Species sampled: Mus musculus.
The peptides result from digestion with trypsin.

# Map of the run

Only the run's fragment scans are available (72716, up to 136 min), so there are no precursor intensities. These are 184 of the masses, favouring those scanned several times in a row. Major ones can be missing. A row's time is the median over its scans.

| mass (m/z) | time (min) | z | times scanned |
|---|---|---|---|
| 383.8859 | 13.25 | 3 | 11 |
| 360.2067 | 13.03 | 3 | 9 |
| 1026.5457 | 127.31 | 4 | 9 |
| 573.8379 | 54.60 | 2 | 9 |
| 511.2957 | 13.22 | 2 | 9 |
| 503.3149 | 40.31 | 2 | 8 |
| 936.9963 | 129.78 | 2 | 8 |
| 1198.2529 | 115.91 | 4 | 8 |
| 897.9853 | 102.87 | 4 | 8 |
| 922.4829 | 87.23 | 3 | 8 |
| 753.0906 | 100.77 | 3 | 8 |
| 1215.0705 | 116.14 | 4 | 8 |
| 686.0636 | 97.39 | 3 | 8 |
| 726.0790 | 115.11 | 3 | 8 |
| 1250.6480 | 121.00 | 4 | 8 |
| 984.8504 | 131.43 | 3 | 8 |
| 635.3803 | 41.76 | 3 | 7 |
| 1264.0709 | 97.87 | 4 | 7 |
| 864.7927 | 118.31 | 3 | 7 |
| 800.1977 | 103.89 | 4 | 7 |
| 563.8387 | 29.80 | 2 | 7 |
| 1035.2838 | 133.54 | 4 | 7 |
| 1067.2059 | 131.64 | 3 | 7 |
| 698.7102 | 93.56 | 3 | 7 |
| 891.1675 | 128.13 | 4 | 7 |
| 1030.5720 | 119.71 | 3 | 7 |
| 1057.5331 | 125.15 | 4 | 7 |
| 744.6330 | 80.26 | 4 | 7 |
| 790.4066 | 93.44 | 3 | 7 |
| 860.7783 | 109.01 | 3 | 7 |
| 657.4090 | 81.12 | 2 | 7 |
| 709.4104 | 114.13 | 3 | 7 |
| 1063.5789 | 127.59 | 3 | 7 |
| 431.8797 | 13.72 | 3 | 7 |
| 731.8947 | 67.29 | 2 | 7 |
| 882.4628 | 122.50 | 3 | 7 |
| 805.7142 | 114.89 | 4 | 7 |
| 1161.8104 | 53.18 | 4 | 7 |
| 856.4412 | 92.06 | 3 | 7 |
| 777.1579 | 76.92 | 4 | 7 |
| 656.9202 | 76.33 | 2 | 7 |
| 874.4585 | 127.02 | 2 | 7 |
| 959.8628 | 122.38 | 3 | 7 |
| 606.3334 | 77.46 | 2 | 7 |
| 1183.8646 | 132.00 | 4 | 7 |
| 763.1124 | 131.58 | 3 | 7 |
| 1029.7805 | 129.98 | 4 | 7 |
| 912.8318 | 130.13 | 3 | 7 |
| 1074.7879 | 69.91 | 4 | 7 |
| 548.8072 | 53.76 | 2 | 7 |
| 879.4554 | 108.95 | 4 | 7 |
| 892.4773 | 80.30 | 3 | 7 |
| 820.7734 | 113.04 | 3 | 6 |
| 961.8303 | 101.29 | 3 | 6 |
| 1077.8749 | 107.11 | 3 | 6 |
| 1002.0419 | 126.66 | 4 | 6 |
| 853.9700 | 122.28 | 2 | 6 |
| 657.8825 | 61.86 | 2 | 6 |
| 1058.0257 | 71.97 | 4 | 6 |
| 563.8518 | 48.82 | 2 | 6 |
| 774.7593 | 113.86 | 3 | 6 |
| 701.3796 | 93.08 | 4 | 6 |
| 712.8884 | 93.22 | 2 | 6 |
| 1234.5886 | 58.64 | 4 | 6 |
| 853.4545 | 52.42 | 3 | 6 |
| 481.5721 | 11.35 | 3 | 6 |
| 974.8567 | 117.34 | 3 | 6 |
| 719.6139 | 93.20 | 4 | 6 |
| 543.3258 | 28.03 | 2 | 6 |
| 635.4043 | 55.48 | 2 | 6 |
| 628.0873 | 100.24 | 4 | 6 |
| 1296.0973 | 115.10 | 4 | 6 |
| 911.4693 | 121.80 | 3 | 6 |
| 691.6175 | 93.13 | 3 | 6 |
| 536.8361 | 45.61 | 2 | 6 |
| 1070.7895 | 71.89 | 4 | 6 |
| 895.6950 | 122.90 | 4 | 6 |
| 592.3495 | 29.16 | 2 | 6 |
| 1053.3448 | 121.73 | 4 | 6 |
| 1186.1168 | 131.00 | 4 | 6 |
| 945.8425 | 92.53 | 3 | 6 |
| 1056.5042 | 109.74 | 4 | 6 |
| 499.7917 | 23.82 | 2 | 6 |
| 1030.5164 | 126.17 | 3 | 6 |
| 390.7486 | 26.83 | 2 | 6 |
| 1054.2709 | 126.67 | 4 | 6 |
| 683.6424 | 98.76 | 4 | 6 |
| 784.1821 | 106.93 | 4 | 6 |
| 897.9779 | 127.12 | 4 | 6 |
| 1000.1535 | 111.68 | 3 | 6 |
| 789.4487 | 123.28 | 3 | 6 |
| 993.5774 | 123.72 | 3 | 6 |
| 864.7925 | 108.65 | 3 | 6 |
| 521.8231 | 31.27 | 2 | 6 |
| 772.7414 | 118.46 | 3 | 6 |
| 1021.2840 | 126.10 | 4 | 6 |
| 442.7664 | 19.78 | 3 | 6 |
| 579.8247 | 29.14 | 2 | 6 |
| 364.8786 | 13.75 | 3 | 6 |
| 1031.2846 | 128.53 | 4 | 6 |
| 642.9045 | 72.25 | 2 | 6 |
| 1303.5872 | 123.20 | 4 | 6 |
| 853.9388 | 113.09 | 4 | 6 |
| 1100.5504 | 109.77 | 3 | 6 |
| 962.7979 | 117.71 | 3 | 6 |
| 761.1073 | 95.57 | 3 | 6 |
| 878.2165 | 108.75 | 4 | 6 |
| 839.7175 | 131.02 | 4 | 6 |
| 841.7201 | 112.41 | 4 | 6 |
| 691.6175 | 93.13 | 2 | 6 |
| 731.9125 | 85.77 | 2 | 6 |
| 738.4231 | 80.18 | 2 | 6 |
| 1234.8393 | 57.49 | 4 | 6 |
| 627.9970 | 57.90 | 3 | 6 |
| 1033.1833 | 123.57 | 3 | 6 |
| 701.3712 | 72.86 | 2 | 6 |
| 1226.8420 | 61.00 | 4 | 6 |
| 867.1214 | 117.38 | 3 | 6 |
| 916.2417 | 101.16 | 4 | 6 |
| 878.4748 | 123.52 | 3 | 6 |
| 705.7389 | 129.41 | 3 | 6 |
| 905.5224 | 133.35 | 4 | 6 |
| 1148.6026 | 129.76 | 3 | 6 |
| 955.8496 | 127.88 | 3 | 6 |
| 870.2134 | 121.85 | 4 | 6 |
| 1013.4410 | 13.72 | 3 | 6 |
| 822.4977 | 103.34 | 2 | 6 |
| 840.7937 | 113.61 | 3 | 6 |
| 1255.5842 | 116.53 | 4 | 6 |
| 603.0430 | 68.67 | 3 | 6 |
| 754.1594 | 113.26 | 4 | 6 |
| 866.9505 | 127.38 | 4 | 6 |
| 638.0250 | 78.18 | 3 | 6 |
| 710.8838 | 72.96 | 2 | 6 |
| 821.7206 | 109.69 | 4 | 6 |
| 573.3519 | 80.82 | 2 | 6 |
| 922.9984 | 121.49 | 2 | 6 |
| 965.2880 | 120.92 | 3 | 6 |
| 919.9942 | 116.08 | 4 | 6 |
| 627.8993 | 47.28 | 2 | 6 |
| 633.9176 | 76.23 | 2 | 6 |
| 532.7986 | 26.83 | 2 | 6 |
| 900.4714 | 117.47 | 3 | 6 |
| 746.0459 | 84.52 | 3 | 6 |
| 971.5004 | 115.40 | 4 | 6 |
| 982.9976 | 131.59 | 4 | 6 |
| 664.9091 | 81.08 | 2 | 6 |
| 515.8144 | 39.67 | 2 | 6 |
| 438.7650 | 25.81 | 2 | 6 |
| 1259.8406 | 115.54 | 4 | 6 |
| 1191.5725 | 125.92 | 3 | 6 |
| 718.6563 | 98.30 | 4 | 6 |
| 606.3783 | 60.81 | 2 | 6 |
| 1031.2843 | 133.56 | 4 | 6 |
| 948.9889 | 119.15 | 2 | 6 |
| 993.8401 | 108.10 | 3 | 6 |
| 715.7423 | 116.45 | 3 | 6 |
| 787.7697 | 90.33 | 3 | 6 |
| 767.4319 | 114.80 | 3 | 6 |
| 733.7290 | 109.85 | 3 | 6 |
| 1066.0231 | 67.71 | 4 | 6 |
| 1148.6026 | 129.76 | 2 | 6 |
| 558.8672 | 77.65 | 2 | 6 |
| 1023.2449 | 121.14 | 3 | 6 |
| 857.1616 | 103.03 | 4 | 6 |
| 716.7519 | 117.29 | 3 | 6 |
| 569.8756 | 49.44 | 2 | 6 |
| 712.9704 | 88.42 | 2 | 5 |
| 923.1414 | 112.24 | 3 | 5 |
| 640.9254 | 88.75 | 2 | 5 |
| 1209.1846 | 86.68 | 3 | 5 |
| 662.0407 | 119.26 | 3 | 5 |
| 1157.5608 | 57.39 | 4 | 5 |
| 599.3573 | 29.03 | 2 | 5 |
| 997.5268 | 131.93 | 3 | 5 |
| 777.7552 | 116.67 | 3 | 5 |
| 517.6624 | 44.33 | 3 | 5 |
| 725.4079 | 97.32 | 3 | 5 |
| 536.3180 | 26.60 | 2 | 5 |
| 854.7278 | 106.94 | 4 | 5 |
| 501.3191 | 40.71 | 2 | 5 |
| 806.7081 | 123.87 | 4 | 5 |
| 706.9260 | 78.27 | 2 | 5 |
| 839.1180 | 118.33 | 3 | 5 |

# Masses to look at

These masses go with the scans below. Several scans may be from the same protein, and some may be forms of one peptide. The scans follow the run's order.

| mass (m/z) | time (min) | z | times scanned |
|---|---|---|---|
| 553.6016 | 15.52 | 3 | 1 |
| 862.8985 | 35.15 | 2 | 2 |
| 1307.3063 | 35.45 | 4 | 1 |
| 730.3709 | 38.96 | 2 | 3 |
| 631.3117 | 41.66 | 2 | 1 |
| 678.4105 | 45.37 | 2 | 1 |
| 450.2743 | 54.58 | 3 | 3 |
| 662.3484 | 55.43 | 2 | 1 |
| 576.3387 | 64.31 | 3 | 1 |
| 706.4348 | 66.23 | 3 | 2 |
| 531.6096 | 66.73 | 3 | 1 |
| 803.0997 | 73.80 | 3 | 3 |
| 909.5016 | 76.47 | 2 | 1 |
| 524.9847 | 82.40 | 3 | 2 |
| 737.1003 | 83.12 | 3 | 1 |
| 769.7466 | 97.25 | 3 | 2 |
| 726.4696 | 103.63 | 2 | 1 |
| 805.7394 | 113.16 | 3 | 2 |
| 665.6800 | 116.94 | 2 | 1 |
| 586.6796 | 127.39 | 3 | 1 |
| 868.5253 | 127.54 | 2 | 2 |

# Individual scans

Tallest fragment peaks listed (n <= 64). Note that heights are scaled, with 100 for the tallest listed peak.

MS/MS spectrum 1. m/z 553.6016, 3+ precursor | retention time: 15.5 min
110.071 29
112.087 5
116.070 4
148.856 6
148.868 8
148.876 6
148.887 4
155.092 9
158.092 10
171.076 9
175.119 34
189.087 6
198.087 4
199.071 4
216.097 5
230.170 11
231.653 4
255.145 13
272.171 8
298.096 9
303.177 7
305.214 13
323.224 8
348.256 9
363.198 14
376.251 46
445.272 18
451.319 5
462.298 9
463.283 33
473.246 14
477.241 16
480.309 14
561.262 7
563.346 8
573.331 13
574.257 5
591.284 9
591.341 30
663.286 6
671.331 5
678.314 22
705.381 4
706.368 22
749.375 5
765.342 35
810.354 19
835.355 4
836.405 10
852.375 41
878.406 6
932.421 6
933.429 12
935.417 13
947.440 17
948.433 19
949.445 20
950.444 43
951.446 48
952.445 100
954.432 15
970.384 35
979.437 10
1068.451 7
Best match: (tmtpro)-ASQN(deam)TSSSNNSTR (98%)
Protein: Zinc finger RNA-binding protein (Zfr, O88532)
What each peak is: 112.087 [imm R-NH3], 158.092 [y(1)-NH3], 175.119 [y(1)], 305.214 [intact tag], 348.256 [a(1)], 363.198 [y(3)], 376.251 [b(1)], 445.272 [b(2)-H2O], 463.283 [b(2)], 477.241 [y(4)], 563.346 [a(3)], 573.331 [b(3)-H2O], 574.257 [y(5)-NH3], 591.284 [y(5)], 591.341 [b(3)], 678.314 [y(6)], 706.368 [b(4)], 765.342 [y(7)], 835.355 [y(8)-NH3], 852.375 [y(8)], 935.417 [y(9)-H2O], 1068.451 [y(10)]

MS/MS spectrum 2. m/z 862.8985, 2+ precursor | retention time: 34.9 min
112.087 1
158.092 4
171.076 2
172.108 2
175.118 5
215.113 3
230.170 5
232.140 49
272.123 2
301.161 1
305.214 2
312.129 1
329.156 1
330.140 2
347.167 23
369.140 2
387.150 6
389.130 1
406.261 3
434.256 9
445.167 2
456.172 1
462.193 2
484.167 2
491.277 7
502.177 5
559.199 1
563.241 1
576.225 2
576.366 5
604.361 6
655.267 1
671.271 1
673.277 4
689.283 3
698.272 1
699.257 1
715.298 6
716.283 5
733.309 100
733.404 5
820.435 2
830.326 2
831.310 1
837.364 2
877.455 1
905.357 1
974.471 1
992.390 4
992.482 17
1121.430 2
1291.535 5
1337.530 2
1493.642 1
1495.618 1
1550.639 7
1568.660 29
Best match: (tmtpro)-EGIESGDP(ox)GTDDGR (75%)
Protein: Aspartyl/asparaginyl beta-hydroxylase (Asph, Q8BSY0), if the peptide is right
What each peak is: 112.087 [imm R-NH3], 158.092 [y(1)-NH3], 171.076 [internal P(ox)G], 175.118 [y(1)], 215.113 [y(2)-NH3], 232.140 [y(2)], 272.123 [internal P(ox)GT], 305.214 [intact tag], 329.156 [y(3)-H2O], 330.140 [y(3)-NH3], 347.167 [y(3)], 387.150 [internal DP(ox)GT], 389.130 [internal ESGD], 406.261 [a(1)], 434.256 [b(1)], 445.167 [y(4)-NH3], 462.193 [y(4)], 491.277 [b(2)], 502.177 [internal P(ox)GTDD], 559.199 [internal P(ox)GTDDG], 563.241 [y(5)], 576.366 [a(3)], 604.361 [b(3)], 715.298 [y(7)-H2O], 716.283 [y(7)-NH3], 733.309 [y(7)], 733.404 [b(4)], 820.435 [b(5)], 830.326 [y(8)-H2O], 831.310 [y(8)-NH3], 877.455 [b(6)], 905.357 [y(9)], 974.471 [b(7)-H2O], 992.390 [y(10)], 992.482 [b(7)], 1121.430 [y(11)], 1291.535 [y(13)], 1493.642 [b(12)]

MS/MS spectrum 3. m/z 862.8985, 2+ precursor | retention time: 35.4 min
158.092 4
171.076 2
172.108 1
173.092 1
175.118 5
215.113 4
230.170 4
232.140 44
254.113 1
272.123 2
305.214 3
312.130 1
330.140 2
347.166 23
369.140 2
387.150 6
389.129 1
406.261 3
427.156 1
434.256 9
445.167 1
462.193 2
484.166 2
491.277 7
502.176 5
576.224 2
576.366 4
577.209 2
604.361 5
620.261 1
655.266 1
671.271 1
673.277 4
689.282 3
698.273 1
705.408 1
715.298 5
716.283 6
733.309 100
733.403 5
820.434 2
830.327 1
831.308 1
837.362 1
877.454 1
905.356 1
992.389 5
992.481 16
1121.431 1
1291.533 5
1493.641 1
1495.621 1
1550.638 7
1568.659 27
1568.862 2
Best match: (tmtpro)-EGIESGDP(ox)GTDDGR (90%)
Protein: Aspartyl/asparaginyl beta-hydroxylase (Asph, Q8BSY0)
What each peak is: 158.092 [y(1)-NH3], 171.076 [internal P(ox)G], 175.118 [y(1)], 215.113 [y(2)-NH3], 232.140 [y(2)], 254.113 [internal P(ox)GT-H2O], 272.123 [internal P(ox)GT], 305.214 [intact tag], 330.140 [y(3)-NH3], 347.166 [y(3)], 387.150 [internal DP(ox)GT], 389.129 [internal ESGD], 406.261 [a(1)], 434.256 [b(1)], 445.167 [y(4)-NH3], 462.193 [y(4)], 491.277 [b(2)], 502.176 [internal P(ox)GTDD], 576.366 [a(3)], 604.361 [b(3)], 620.261 [y(6)], 705.408 [a(4)], 715.298 [y(7)-H2O], 716.283 [y(7)-NH3], 733.309 [y(7)], 733.403 [b(4)], 820.434 [b(5)], 830.327 [y(8)-H2O], 831.308 [y(8)-NH3], 877.454 [b(6)], 905.356 [y(9)], 992.389 [y(10)], 992.481 [b(7)], 1121.431 [y(11)], 1291.533 [y(13)], 1493.641 [b(12)]

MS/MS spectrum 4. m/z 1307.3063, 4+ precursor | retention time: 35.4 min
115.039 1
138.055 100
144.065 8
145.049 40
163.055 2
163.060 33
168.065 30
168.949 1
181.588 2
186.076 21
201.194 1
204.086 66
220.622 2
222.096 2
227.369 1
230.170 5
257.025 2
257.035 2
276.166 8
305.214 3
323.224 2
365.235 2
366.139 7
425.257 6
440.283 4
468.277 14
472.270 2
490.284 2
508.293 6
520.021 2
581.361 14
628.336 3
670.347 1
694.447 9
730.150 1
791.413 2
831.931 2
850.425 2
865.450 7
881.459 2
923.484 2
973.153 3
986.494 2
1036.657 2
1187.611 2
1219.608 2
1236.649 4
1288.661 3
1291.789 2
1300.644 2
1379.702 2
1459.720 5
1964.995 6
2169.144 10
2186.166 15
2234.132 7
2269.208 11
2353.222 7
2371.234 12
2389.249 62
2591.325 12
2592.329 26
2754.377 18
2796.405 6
Best match: no peptide assigned

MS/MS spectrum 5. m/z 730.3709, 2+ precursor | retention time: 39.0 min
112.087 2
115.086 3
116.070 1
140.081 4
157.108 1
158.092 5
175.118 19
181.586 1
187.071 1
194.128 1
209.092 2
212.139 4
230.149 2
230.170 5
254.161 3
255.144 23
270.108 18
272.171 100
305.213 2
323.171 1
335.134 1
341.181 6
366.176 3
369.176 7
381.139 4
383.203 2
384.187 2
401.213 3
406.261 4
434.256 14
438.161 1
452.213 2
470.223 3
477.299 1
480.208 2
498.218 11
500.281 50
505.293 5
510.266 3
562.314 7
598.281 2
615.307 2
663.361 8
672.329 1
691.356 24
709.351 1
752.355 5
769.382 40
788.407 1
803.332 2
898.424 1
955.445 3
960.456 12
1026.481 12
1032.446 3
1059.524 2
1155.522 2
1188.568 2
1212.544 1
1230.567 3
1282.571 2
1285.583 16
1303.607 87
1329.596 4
Best match: (tmtpro)-EAGEPGDVEPR (99%)
Protein: Ras GTPase-activating protein-binding protein 1 (G3bp1, P97855)
What each peak is: 112.087 [imm R-NH3], 157.108 [y(1)-H2O], 158.092 [y(1)-NH3], 175.118 [y(1)], 187.071 [internal GE], 254.161 [y(2)-H2O], 255.144 [y(2)-NH3], 270.108 [internal PGD], 272.171 [y(2)], 305.213 [intact tag], 369.176 [internal PGDV], 383.203 [y(3)-H2O], 384.187 [y(3)-NH3], 401.213 [y(3)], 406.261 [a(1)], 434.256 [b(1)], 477.299 [a(2)], 498.218 [internal PGDVE], 500.281 [y(4)], 505.293 [b(2)], 562.314 [b(3)], 598.281 [y(5)-NH3], 615.307 [y(5)], 663.361 [a(4)], 672.329 [y(6)], 691.356 [b(4)], 752.355 [y(7)-NH3], 769.382 [y(7)], 788.407 [b(5)], 898.424 [y(8)], 955.445 [y(9)], 960.456 [b(7)], 1026.481 [y(10)], 1059.524 [b(8)], 1188.568 [b(9)]

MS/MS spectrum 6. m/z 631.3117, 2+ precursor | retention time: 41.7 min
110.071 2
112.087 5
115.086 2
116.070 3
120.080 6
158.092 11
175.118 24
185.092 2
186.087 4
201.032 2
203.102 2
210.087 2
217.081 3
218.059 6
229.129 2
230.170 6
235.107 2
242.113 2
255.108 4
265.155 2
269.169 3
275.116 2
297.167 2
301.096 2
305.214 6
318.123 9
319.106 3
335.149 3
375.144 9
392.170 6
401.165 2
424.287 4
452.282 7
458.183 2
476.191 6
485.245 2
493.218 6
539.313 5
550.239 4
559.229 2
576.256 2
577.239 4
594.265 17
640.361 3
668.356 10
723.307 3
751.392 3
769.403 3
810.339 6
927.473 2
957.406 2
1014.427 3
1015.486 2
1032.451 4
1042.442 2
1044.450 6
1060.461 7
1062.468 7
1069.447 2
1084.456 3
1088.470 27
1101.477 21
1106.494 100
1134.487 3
Best match: (tmtpro)-FSETTGC(cam)R (99%)
Protein: Aspartyl/asparaginyl beta-hydroxylase (Asph, Q8BSY0)
What each peak is: 112.087 [imm R-NH3], 120.080 [imm F], 158.092 [y(1)-NH3], 175.118 [y(1)], 301.096 [internal TGC(cam)-H2O], 305.214 [intact tag], 318.123 [y(2)-NH3], 319.106 [internal TGC(cam)], 335.149 [y(2)], 375.144 [y(3)-NH3], 392.170 [y(3)], 424.287 [a(1)], 452.282 [b(1)], 476.191 [y(4)-NH3], 493.218 [y(4)], 539.313 [b(2)], 576.256 [y(5)-H2O], 577.239 [y(5)-NH3], 594.265 [y(5)], 640.361 [a(3)], 668.356 [b(3)], 723.307 [y(6)], 751.392 [b(4)-H2O], 769.403 [b(4)], 810.339 [y(7)], 927.473 [b(6)]

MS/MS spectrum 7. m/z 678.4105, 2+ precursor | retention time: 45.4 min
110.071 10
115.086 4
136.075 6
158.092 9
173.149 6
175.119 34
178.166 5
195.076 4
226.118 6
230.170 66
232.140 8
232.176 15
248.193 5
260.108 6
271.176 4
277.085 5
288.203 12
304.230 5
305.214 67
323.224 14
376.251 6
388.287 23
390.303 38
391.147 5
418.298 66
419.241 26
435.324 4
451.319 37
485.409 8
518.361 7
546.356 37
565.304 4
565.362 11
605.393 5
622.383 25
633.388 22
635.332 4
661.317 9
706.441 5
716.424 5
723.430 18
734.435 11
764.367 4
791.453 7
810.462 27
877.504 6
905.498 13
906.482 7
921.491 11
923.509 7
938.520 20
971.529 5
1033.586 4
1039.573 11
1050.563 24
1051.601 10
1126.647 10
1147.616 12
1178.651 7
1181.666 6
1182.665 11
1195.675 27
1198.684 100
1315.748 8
Best match: (tmtpro)-LQSTGNK(tmtpro) (99%)
Protein: Zinc finger RNA-binding protein (Zfr, O88532)
What each peak is: 305.214 [intact tag], 390.303 [a(1)], 418.298 [b(1)], 451.319 [y(1)], 518.361 [a(2)], 546.356 [b(2)], 565.362 [y(2)], 605.393 [a(3)], 622.383 [y(3)], 633.388 [b(3)], 706.441 [a(4)], 716.424 [b(4)-H2O], 723.430 [y(4)], 734.435 [b(4)], 791.453 [b(5)], 810.462 [y(5)], 877.504 [a(6)], 905.498 [b(6)], 921.491 [y(6)-NH3], 938.520 [y(6)]

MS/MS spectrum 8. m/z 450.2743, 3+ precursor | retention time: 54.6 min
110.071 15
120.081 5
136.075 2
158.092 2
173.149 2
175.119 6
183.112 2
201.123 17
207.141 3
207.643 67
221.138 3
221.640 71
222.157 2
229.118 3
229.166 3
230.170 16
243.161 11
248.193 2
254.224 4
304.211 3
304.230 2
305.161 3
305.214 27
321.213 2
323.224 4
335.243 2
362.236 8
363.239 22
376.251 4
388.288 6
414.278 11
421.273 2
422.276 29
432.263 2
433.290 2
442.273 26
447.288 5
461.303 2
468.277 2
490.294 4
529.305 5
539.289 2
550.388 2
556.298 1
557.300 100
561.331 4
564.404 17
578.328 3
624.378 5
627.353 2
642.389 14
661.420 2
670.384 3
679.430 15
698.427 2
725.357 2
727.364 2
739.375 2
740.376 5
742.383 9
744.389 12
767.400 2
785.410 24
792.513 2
Best match: no confident match

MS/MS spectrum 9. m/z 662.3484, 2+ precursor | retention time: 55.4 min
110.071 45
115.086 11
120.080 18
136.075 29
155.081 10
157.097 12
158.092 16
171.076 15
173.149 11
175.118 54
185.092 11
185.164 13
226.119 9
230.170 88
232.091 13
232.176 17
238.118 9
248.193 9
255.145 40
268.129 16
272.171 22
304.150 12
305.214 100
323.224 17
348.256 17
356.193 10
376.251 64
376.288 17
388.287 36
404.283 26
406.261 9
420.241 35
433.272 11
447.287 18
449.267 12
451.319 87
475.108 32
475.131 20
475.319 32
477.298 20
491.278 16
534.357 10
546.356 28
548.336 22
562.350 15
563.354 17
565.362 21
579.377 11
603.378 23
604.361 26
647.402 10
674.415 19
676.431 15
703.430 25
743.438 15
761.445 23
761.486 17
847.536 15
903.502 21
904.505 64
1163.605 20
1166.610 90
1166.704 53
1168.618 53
Best match: (tmtpro)-AAVGASMQPST (90%)
Protein: 28S rRNA (cytosine-C(5))-methyltransferase (Nsun5, Q8K4F6)
What each peak is: 304.150 [y(3)], 305.214 [intact tag], 348.256 [a(1)], 376.251 [b(1)], 447.287 [b(2)], 546.356 [b(3)], 603.378 [b(4)], 674.415 [b(5)], 743.438 [b(6)-H2O], 761.445 [b(6)]

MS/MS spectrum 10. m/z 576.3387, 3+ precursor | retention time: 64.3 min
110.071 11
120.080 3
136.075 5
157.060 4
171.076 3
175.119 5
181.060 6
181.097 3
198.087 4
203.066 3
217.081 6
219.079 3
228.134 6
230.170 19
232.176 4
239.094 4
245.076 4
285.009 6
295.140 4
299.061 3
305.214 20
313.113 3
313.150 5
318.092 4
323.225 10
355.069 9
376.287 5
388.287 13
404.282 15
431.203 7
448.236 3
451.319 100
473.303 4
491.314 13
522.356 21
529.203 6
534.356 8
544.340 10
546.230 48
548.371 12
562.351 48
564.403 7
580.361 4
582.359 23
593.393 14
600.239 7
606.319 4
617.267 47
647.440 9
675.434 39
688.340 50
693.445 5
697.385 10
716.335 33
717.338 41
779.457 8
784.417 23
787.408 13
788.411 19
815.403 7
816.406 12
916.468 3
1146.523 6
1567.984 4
Best match: (tmtpro)-VSAIPTNM(ox)AAK(tmtpro) (99%)
Protein: Zinc finger RNA-binding protein (Zfr, O88532)
What each peak is: 295.140 [internal PTN-H2O], 305.214 [intact tag], 313.150 [internal PTN], 376.287 [a(1)], 404.282 [b(1)], 451.319 [y(1)], 473.303 [b(2)-H2O], 491.314 [b(2)], 522.356 [y(2)], 534.356 [a(3)], 544.340 [b(3)-H2O], 562.351 [b(3)], 593.393 [y(3)], 647.440 [a(4)], 675.434 [b(4)]

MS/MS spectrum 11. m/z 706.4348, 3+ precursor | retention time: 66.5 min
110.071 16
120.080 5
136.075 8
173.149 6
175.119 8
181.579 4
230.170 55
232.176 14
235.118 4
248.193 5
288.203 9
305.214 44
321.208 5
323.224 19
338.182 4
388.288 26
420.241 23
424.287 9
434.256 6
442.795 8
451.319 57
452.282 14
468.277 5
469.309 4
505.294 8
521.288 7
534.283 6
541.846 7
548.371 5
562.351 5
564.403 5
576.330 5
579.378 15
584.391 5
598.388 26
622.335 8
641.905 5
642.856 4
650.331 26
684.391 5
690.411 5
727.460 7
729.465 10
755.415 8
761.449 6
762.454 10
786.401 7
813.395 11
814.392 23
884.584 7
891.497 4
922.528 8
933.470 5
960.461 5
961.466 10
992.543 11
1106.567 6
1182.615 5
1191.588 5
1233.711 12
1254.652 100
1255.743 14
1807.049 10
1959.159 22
Best match: (tmtpro)-FK(tmtpro)PTLSQQQK(tmtpro) (99%)
Protein: Inter-alpha-trypsin inhibitor heavy chain H4 (ITIH4, Q3T052, Bos taurus), a common contaminant
What each peak is: 120.080 [imm F], 305.214 [intact tag], 424.287 [a(1)], 442.795 [b(2)++], 451.319 [y(1)], 452.282 [b(1)], 541.846 [b(4)++], 562.351 [y(2)-NH3], 579.378 [y(2)], 598.388 [b(5)++], 641.905 [b(6)++], 690.411 [y(3)-NH3], 761.449 [b(8)-NH3++], 884.584 [b(2)], 922.528 [y(5)], 1233.711 [y(8)]

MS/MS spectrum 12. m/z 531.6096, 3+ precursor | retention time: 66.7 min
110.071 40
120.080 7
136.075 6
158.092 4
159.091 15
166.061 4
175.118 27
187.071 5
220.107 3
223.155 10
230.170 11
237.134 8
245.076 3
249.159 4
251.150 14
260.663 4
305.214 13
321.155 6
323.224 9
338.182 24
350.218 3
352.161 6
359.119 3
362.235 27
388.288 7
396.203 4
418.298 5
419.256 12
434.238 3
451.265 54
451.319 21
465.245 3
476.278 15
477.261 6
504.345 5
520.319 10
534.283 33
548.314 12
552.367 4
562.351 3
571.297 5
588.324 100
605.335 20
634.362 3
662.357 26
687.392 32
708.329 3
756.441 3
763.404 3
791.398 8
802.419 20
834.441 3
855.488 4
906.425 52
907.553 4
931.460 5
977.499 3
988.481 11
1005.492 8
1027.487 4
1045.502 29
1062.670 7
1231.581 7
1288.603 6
Best match: (tmtpro)-GWGGEDVHLYR (99%)
Protein: Chondroitin sulfate N-acetylgalactosaminyltransferase 2 (Csgalnact2, Q8C1F4) (or a close relative)
What each peak is: 110.071 [imm H], 136.075 [imm Y], 158.092 [y(1)-NH3], 159.091 [imm W], 175.118 [y(1)], 187.071 [internal GE], 223.155 [internal HL-CO], 237.134 [internal VH], 245.076 [internal ED], 251.150 [internal HL], 305.214 [intact tag], 321.155 [y(2)-NH3], 338.182 [y(2)], 350.218 [internal VHL], 352.161 [internal DVH], 359.119 [internal GGED], 362.235 [b(1)], 434.238 [y(3)-NH3], 451.265 [y(3)], 465.245 [internal DVHL], 520.319 [a(2)], 548.314 [b(2)], 571.297 [y(4)-NH3], 588.324 [y(4)], 605.335 [b(3)], 634.362 [a(4)], 662.357 [b(4)], 687.392 [y(5)], 763.404 [a(5)], 791.398 [b(5)], 802.419 [y(6)], 906.425 [b(6)], 931.460 [y(7)], 977.499 [a(7)], 988.481 [y(8)], 1005.492 [b(7)], 1027.487 [y(9)-H2O], 1045.502 [y(9)], 1231.581 [y(10)]

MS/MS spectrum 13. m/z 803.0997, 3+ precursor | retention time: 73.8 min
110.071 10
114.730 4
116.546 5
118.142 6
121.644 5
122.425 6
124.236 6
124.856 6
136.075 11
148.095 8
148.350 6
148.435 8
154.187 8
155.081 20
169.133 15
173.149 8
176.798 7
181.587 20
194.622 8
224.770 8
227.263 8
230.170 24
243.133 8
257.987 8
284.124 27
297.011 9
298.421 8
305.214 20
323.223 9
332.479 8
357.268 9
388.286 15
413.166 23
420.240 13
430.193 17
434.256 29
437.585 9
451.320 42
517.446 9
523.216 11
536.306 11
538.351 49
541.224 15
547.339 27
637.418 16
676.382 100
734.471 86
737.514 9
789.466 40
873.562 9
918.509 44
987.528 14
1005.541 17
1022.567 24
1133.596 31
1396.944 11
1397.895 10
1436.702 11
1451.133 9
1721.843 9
Best match: (tmtpro)-ELEIESQPGEEQPVSK(tmtpro) (99%)
Protein: U3 small nucleolar RNA-associated protein 6 homolog (Utp6, Q8VCY6)
What each peak is: 155.081 [internal PG], 243.133 [internal LE], 284.124 [internal PGE], 305.214 [intact tag], 413.166 [internal PGEE], 434.256 [b(1)], 451.320 [y(1)], 538.351 [y(2)], 541.224 [internal PGEEQ], 547.339 [b(2)], 637.418 [y(3)], 676.382 [b(3)], 734.471 [y(4)], 789.466 [b(4)], 918.509 [b(5)], 987.528 [y(15)++], 1005.541 [b(6)], 1133.596 [b(7)]

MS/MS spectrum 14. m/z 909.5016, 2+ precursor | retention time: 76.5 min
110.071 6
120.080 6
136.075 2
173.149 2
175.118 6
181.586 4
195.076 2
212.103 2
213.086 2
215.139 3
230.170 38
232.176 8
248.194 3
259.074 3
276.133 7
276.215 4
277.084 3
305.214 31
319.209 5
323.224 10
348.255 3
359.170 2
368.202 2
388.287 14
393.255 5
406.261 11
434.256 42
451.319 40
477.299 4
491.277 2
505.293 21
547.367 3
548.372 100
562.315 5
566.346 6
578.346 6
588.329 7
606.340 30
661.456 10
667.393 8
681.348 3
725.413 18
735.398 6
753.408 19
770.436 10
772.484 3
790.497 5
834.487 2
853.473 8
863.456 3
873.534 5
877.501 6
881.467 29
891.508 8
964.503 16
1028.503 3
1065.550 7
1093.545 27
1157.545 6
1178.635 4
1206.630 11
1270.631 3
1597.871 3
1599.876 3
Best match: (tmtpro)-EATFQM(ox)ELPK(tmtpro) (99%)
Protein: Inter-alpha-trypsin inhibitor heavy chain H4 (ITIH4, Q3T052, Bos taurus), a common contaminant
What each peak is: 120.080 [imm F], 259.074 [internal M(ox)E-H2O], 276.133 [internal FQ], 277.084 [internal M(ox)E], 305.214 [intact tag], 406.261 [a(1)], 434.256 [b(1)], 451.319 [y(1)], 477.299 [a(2)], 505.293 [b(2)], 548.372 [y(2)], 578.346 [a(3)], 588.329 [b(3)-H2O], 606.340 [b(3)], 661.456 [y(3)], 725.413 [a(4)], 735.398 [b(4)-H2O], 753.408 [b(4)], 772.484 [y(4)-H2O], 790.497 [y(4)], 853.473 [a(5)], 863.456 [b(5)-H2O], 873.534 [y(5)-CH4SO], 877.501 [precursor-CH4SO++], 881.467 [b(5)], 964.503 [b(6)-CH4SO], 1028.503 [b(6)], 1093.545 [b(7)-CH4SO], 1157.545 [b(7)], 1206.630 [b(8)-CH4SO], 1270.631 [b(8)]

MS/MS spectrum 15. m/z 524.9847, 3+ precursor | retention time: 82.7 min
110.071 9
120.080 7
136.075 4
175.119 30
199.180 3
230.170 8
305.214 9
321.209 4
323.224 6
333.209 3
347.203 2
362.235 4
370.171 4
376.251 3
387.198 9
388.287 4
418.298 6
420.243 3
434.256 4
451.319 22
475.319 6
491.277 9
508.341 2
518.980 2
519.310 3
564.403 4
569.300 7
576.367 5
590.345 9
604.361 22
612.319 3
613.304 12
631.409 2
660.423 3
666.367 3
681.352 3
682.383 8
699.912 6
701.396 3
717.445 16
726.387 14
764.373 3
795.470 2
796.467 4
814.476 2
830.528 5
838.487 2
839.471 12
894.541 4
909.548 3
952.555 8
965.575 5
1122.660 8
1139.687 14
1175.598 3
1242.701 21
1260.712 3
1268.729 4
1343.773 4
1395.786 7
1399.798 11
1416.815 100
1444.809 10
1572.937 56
Best match: (tmtpro)-EGLLLLSRPDR (99%)
Protein: Inter-alpha-trypsin inhibitor heavy chain H4 (ITIH4, Q3T052, Bos taurus), a common contaminant
What each peak is: 175.119 [y(1)], 305.214 [intact tag], 370.171 [y(3)-NH3], 387.198 [y(3)], 420.243 [y(7)-NH3++], 434.256 [b(1)], 491.277 [b(2)], 518.980 [precursor-H2O+++], 519.310 [precursor-NH3+++], 576.367 [a(3)], 604.361 [b(3)], 612.319 [y(5)-H2O], 613.304 [y(5)-NH3], 699.912 [b(10)++], 717.445 [b(4)], 726.387 [y(6)-NH3], 830.528 [b(5)], 838.487 [y(7)-H2O], 839.471 [y(7)-NH3], 952.555 [y(8)-NH3], 1122.660 [y(10)-NH3], 1139.687 [y(10)], 1572.937 [precursor]

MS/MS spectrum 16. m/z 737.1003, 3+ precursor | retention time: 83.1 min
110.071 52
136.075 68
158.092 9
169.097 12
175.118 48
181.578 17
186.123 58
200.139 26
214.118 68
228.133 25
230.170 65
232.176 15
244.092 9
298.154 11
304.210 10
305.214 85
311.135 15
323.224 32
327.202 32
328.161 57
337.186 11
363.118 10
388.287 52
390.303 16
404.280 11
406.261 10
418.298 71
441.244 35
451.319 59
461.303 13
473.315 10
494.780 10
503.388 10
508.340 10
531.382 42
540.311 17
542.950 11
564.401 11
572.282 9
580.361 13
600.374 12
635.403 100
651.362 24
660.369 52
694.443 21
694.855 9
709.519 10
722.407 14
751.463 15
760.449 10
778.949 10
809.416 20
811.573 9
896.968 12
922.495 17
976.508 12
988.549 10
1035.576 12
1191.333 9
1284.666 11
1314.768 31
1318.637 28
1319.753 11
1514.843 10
Best match: NVNLVLLC(cam)SEK(tmtpro)PSK(tmtpro) (99%)
Protein: Zinc finger RNA-binding protein (Zfr, O88532)
What each peak is: 186.123 [a(2)], 214.118 [b(2)], 305.214 [intact tag], 311.135 [b(3)-NH3], 327.202 [internal VNL], 328.161 [b(3)], 441.244 [b(4)], 451.319 [y(1)], 540.311 [b(5)], 635.403 [y(3)], 722.407 [y(7)++], 778.949 [y(8)++], 809.416 [internal C(cam)SEK(tmtpro)]

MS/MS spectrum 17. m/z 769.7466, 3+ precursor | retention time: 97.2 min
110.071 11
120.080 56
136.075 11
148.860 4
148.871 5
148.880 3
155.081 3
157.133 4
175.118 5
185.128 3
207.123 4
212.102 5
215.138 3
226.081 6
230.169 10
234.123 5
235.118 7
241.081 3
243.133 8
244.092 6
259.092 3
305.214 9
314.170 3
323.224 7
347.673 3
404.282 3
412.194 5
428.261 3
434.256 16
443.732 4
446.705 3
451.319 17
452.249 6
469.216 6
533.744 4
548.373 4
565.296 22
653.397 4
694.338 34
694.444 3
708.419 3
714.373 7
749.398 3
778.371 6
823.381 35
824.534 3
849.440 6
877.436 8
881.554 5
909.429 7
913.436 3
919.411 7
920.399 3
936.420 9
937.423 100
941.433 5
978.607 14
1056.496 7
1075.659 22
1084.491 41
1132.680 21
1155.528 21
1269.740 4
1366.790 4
Best match: (tmtpro)-M(ox)PDGGYPHGPPGPLGLLGVR (99%)
Protein: Zinc finger RNA-binding protein (Zfr, O88532)
What each peak is: 110.071 [imm H], 136.075 [imm Y], 175.118 [y(1)], 305.214 [intact tag], 452.249 [b(1)], 714.373 [b(5)-CH4SO], 778.371 [b(5)], 824.534 [y(8)], 877.436 [b(6)-CH4SO], 881.554 [y(9)], 913.436 [a(6)], 941.433 [b(6)], 978.607 [y(10)], 1075.659 [y(11)], 1132.680 [y(12)], 1269.740 [y(13)], 1366.790 [y(14)]

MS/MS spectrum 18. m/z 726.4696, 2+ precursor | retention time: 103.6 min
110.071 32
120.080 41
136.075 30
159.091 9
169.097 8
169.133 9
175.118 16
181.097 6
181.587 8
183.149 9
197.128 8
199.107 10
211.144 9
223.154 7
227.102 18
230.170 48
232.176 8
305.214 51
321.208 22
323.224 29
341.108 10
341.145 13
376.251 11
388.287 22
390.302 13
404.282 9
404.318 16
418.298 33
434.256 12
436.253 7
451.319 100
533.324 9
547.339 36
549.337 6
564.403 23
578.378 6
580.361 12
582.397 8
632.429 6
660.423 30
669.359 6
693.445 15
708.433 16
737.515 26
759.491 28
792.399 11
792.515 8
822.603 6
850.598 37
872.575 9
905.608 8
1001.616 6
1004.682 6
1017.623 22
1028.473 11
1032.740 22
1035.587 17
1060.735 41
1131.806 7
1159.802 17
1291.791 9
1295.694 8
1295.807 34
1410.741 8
Best match: (tmtpro)-LELVLEK(tmtpro) (50%) / (tmtpro)-LELVIEK(tmtpro) (50%)
I/L variants: identical fragment masses.
Protein: Ras and Rab interactor 1 (Rin1, Q921Q7) (or a close relative)
What each peak is under the best match: 305.214 [intact tag], 390.302 [a(1)], 418.298 [b(1)], 451.319 [y(1)], 547.339 [b(2)], 580.361 [y(2)], 632.429 [a(3)], 660.423 [b(3)], 693.445 [y(3)], 759.491 [b(4)], 792.515 [y(4)], 872.575 [b(5)], 1001.616 [b(6)]

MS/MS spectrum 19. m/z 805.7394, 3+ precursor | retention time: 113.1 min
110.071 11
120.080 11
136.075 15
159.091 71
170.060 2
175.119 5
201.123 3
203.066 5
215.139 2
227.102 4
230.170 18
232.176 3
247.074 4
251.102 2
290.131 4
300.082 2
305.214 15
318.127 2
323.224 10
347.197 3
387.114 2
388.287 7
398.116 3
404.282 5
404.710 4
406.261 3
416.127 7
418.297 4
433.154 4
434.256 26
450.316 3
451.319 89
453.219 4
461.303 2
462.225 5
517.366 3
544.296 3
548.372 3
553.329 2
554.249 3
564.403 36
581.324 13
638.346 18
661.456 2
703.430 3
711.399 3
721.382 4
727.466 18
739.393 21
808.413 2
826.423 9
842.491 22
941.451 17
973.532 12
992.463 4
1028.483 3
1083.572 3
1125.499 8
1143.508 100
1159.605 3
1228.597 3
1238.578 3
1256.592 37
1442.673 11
Best match: (tmtpro)-EFGTSDSDLWMDYIK(tmtpro) (99%)
Protein: U3 small nucleolar RNA-associated protein 6 homolog (Utp6, Q8VCY6)
What each peak is: 120.080 [imm F], 136.075 [imm Y], 159.091 [imm W], 203.066 [internal SD], 247.074 [internal MD], 290.131 [internal WM-CO], 305.214 [intact tag], 318.127 [internal WM], 406.261 [a(1)], 433.154 [internal WMD], 434.256 [b(1)], 451.319 [y(1)], 553.329 [a(2)], 564.403 [y(2)], 581.324 [b(2)], 638.346 [b(3)], 711.399 [a(4)], 721.382 [b(4)-H2O], 727.466 [y(3)], 739.393 [b(4)], 808.413 [b(5)-H2O], 826.423 [b(5)], 842.491 [y(4)], 941.451 [b(6)], 973.532 [y(5)], 1028.483 [b(7)], 1125.499 [b(8)-H2O], 1143.508 [b(8)], 1159.605 [y(6)], 1228.597 [a(9)], 1238.578 [b(9)-H2O], 1256.592 [b(9)], 1442.673 [b(10)]

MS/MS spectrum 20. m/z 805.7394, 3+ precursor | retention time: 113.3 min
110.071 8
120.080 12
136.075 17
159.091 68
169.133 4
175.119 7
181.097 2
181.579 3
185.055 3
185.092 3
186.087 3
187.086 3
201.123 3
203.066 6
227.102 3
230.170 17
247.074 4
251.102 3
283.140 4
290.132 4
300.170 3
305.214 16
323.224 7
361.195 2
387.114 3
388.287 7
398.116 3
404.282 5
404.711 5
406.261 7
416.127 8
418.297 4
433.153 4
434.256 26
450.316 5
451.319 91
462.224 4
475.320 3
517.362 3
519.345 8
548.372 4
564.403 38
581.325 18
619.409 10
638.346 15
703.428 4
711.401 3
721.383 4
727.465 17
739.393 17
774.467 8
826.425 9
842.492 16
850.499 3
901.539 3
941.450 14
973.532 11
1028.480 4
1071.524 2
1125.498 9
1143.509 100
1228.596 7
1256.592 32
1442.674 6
The same precursor as scan 19 and at about the same time. Shared peaks include that scan's b(8), b(9), b(10), y(1), y(2), y(3), y(4) and y(5).
Best match: (tmtpro)-EFGTSDSDLWMDYIK(tmtpro) (99%)
Protein: U3 small nucleolar RNA-associated protein 6 homolog (Utp6, Q8VCY6)
What each peak is: 120.080 [imm F], 136.075 [imm Y], 159.091 [imm W], 185.055 [internal SD-H2O], 203.066 [internal SD], 247.074 [internal MD], 300.170 [internal LW], 305.214 [intact tag], 406.261 [a(1)], 433.153 [internal WMD], 434.256 [b(1)], 451.319 [y(1)], 564.403 [y(2)], 581.325 [b(2)], 638.346 [b(3)], 711.401 [a(4)], 721.383 [b(4)-H2O], 727.465 [y(3)], 739.393 [b(4)], 826.425 [b(5)], 842.492 [y(4)], 941.450 [b(6)], 973.532 [y(5)], 1028.480 [b(7)], 1125.498 [b(8)-H2O], 1143.509 [b(8)], 1228.596 [a(9)], 1256.592 [b(9)], 1442.674 [b(10)]

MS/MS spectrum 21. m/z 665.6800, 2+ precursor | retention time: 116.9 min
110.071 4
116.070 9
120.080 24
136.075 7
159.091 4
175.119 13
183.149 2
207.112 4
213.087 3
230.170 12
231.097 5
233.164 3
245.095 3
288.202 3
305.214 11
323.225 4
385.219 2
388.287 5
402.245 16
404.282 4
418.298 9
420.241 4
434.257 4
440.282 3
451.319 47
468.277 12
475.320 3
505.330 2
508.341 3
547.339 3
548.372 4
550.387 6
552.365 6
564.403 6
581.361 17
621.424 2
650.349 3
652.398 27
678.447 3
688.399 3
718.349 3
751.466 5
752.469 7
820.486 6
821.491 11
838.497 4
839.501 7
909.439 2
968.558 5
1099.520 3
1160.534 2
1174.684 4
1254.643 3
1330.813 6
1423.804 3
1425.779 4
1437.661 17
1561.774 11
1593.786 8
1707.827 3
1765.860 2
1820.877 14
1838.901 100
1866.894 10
Best match: not identified

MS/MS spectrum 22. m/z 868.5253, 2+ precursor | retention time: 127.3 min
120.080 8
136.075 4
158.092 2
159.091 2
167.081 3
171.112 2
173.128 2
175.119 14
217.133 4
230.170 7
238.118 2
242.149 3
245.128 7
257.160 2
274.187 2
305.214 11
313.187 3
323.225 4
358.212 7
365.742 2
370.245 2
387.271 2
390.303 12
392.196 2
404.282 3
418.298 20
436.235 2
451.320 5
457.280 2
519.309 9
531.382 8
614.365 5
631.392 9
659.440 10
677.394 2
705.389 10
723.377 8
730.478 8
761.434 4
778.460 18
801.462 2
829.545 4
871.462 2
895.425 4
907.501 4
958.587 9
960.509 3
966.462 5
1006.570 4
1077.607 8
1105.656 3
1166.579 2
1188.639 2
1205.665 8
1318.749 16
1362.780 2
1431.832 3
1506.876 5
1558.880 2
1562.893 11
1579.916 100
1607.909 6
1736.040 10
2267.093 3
Best match: (tmtpro)-ILQAVEFPFLVR (99%)
Protein: cAMP-dependent protein kinase catalytic subunit beta (Prkacb, P68181)
What each peak is: 120.080 [imm F], 158.092 [y(1)-NH3], 171.112 [internal AV], 175.119 [y(1)], 217.133 [internal FP-CO], 242.149 [internal LQ], 245.128 [internal FP], 257.160 [y(2)-NH3], 274.187 [y(2)], 305.214 [intact tag], 313.187 [internal LQA], 358.212 [internal PFL], 370.245 [y(3)-NH3], 387.271 [y(3)], 390.303 [a(1)], 392.196 [internal FPF], 418.298 [b(1)], 457.280 [internal PFLV], 531.382 [b(2)], 614.365 [y(5)-NH3], 631.392 [y(5)], 659.440 [b(3)], 730.478 [b(4)], 761.434 [y(6)-NH3], 778.460 [y(6)], 829.545 [b(5)], 907.501 [y(7)], 958.587 [b(6)], 1006.570 [y(8)], 1077.607 [y(9)], 1105.656 [b(7)], 1188.639 [y(10)-NH3], 1205.665 [y(10)], 1318.749 [y(11)], 1736.040 [precursor]

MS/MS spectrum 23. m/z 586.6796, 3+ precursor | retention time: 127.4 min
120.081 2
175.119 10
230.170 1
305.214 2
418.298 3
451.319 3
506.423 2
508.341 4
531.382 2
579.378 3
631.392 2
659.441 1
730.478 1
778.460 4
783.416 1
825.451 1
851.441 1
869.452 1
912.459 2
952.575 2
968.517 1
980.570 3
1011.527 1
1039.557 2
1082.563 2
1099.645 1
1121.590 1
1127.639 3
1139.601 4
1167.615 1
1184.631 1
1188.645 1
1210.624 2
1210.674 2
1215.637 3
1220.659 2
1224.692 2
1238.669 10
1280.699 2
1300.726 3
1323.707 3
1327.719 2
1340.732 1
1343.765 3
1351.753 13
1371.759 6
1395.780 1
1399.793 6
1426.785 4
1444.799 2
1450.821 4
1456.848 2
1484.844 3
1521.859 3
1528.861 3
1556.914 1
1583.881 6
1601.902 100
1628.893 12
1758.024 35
Against scan 22, this peptide measures about 21.98 Da heavier. Recurring here: that scan's b(1), b(2), b(3), b(4), y(1), y(5) and y(6). Shifted by that mass: scan 22's b(6) to 980.570, b(7) to 1127.639, y(11) to 1340.732.
Best match: (tmtpro)-ILQAVEFPFLVR with a sodium ion in place of a proton (+21.982 Da); the site is not settled (90%)
Protein: cAMP-dependent protein kinase catalytic subunit beta (Prkacb, P68181)
What each peak is: 120.081 [imm F], 175.119 [y(1)], 305.214 [intact tag], 418.298 [b(1)], 531.382 [b(2)], 631.392 [y(5)], 659.441 [b(3)], 730.478 [b(4)], 778.460 [y(6)], 912.459 [y(7)-NH3], 952.575 [a(6)], 980.570 [b(6)], 1011.527 [y(8)-NH3], 1082.563 [y(9)-NH3], 1099.645 [a(7)], 1127.639 [b(7)], 1210.624 [y(10)-NH3], 1224.692 [b(8)], 1323.707 [y(11)-NH3], 1340.732 [y(11)], 1343.765 [a(9)], 1371.759 [b(9)], 1456.848 [a(10)], 1484.844 [b(10)], 1758.024 [precursor]

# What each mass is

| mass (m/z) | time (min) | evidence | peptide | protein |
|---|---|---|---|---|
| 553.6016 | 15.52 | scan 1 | (tmtpro)-ASQN(deam)TSSSNNSTR | Zfr |
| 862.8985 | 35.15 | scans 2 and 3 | (tmtpro)-EGIESGDP(ox)GTDDGR | Asph |
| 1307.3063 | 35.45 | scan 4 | not assigned | - |
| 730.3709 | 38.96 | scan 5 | (tmtpro)-EAGEPGDVEPR | G3bp1 |
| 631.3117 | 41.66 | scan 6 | (tmtpro)-FSETTGC(cam)R | Asph |
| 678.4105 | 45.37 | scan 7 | (tmtpro)-LQSTGNK(tmtpro) | Zfr |
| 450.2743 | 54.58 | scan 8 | not assigned | - |
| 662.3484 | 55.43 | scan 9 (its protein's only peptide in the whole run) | (tmtpro)-AAVGASMQPST | Nsun5 (rests on one peptide) |
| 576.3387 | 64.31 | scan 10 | (tmtpro)-VSAIPTNM(ox)AAK(tmtpro) | Zfr |
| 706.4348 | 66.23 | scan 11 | (tmtpro)-FK(tmtpro)PTLSQQQK(tmtpro) | ITIH4 of Bos taurus, a contaminant |
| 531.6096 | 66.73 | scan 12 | (tmtpro)-GWGGEDVHLYR | Csgalnact2 (or a close relative) |
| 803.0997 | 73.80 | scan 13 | (tmtpro)-ELEIESQPGEEQPVSK(tmtpro) | Utp6 |
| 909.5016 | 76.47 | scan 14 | (tmtpro)-EATFQM(ox)ELPK(tmtpro) | ITIH4 of Bos taurus, a contaminant |
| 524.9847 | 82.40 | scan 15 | (tmtpro)-EGLLLLSRPDR | ITIH4 of Bos taurus, a contaminant |
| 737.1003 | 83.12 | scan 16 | NVNLVLLC(cam)SEK(tmtpro)PSK(tmtpro) | Zfr |
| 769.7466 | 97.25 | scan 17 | (tmtpro)-M(ox)PDGGYPHGPPGPLGLLGVR | Zfr |
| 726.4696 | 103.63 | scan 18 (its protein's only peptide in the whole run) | (tmtpro)-LELVLEK(tmtpro) (I or L uncertain) | Rin1 (or a close relative) (rests on one peptide) |
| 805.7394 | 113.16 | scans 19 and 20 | (tmtpro)-EFGTSDSDLWMDYIK(tmtpro) | Utp6 |
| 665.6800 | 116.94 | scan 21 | not assigned | - |
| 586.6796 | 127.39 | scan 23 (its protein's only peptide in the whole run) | (tmtpro)-ILQAVEFPFLVR and a sodium ion in place of a proton (+21.982 Da), position not fixed by the fragments | Prkacb (rests on one peptide) |
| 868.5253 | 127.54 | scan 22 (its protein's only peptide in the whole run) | (tmtpro)-ILQAVEFPFLVR | Prkacb (rests on one peptide) |

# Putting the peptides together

- Scans 1, 7, 10, 16 and 17: 5 peptides of Zinc finger RNA-binding protein (Zfr, O88532). These scans cover residues 364-376, 485-495, 510-516, 684-703 and 805-818 of its 1074 residues.
- Scans 3 and 6: 2 peptides of Aspartyl/asparaginyl beta-hydroxylase (Asph, Q8BSY0). These scans cover residues 496-509 and 637-644 of its 741 residues. Scan 2 may belong here too.
- Scans 11, 14 and 15: 3 peptides of Inter-alpha-trypsin inhibitor heavy chain H4 (ITIH4, Q3T052, Bos taurus), a common contaminant. These scans cover residues 67-76, 216-225 and 818-828 of its 916 residues.
- Scans 13, 19 and 20: 2 peptides of U3 small nucleolar RNA-associated protein 6 homolog (Utp6, Q8VCY6). These scans cover residues 281-296 and 540-554 of its 597 residues.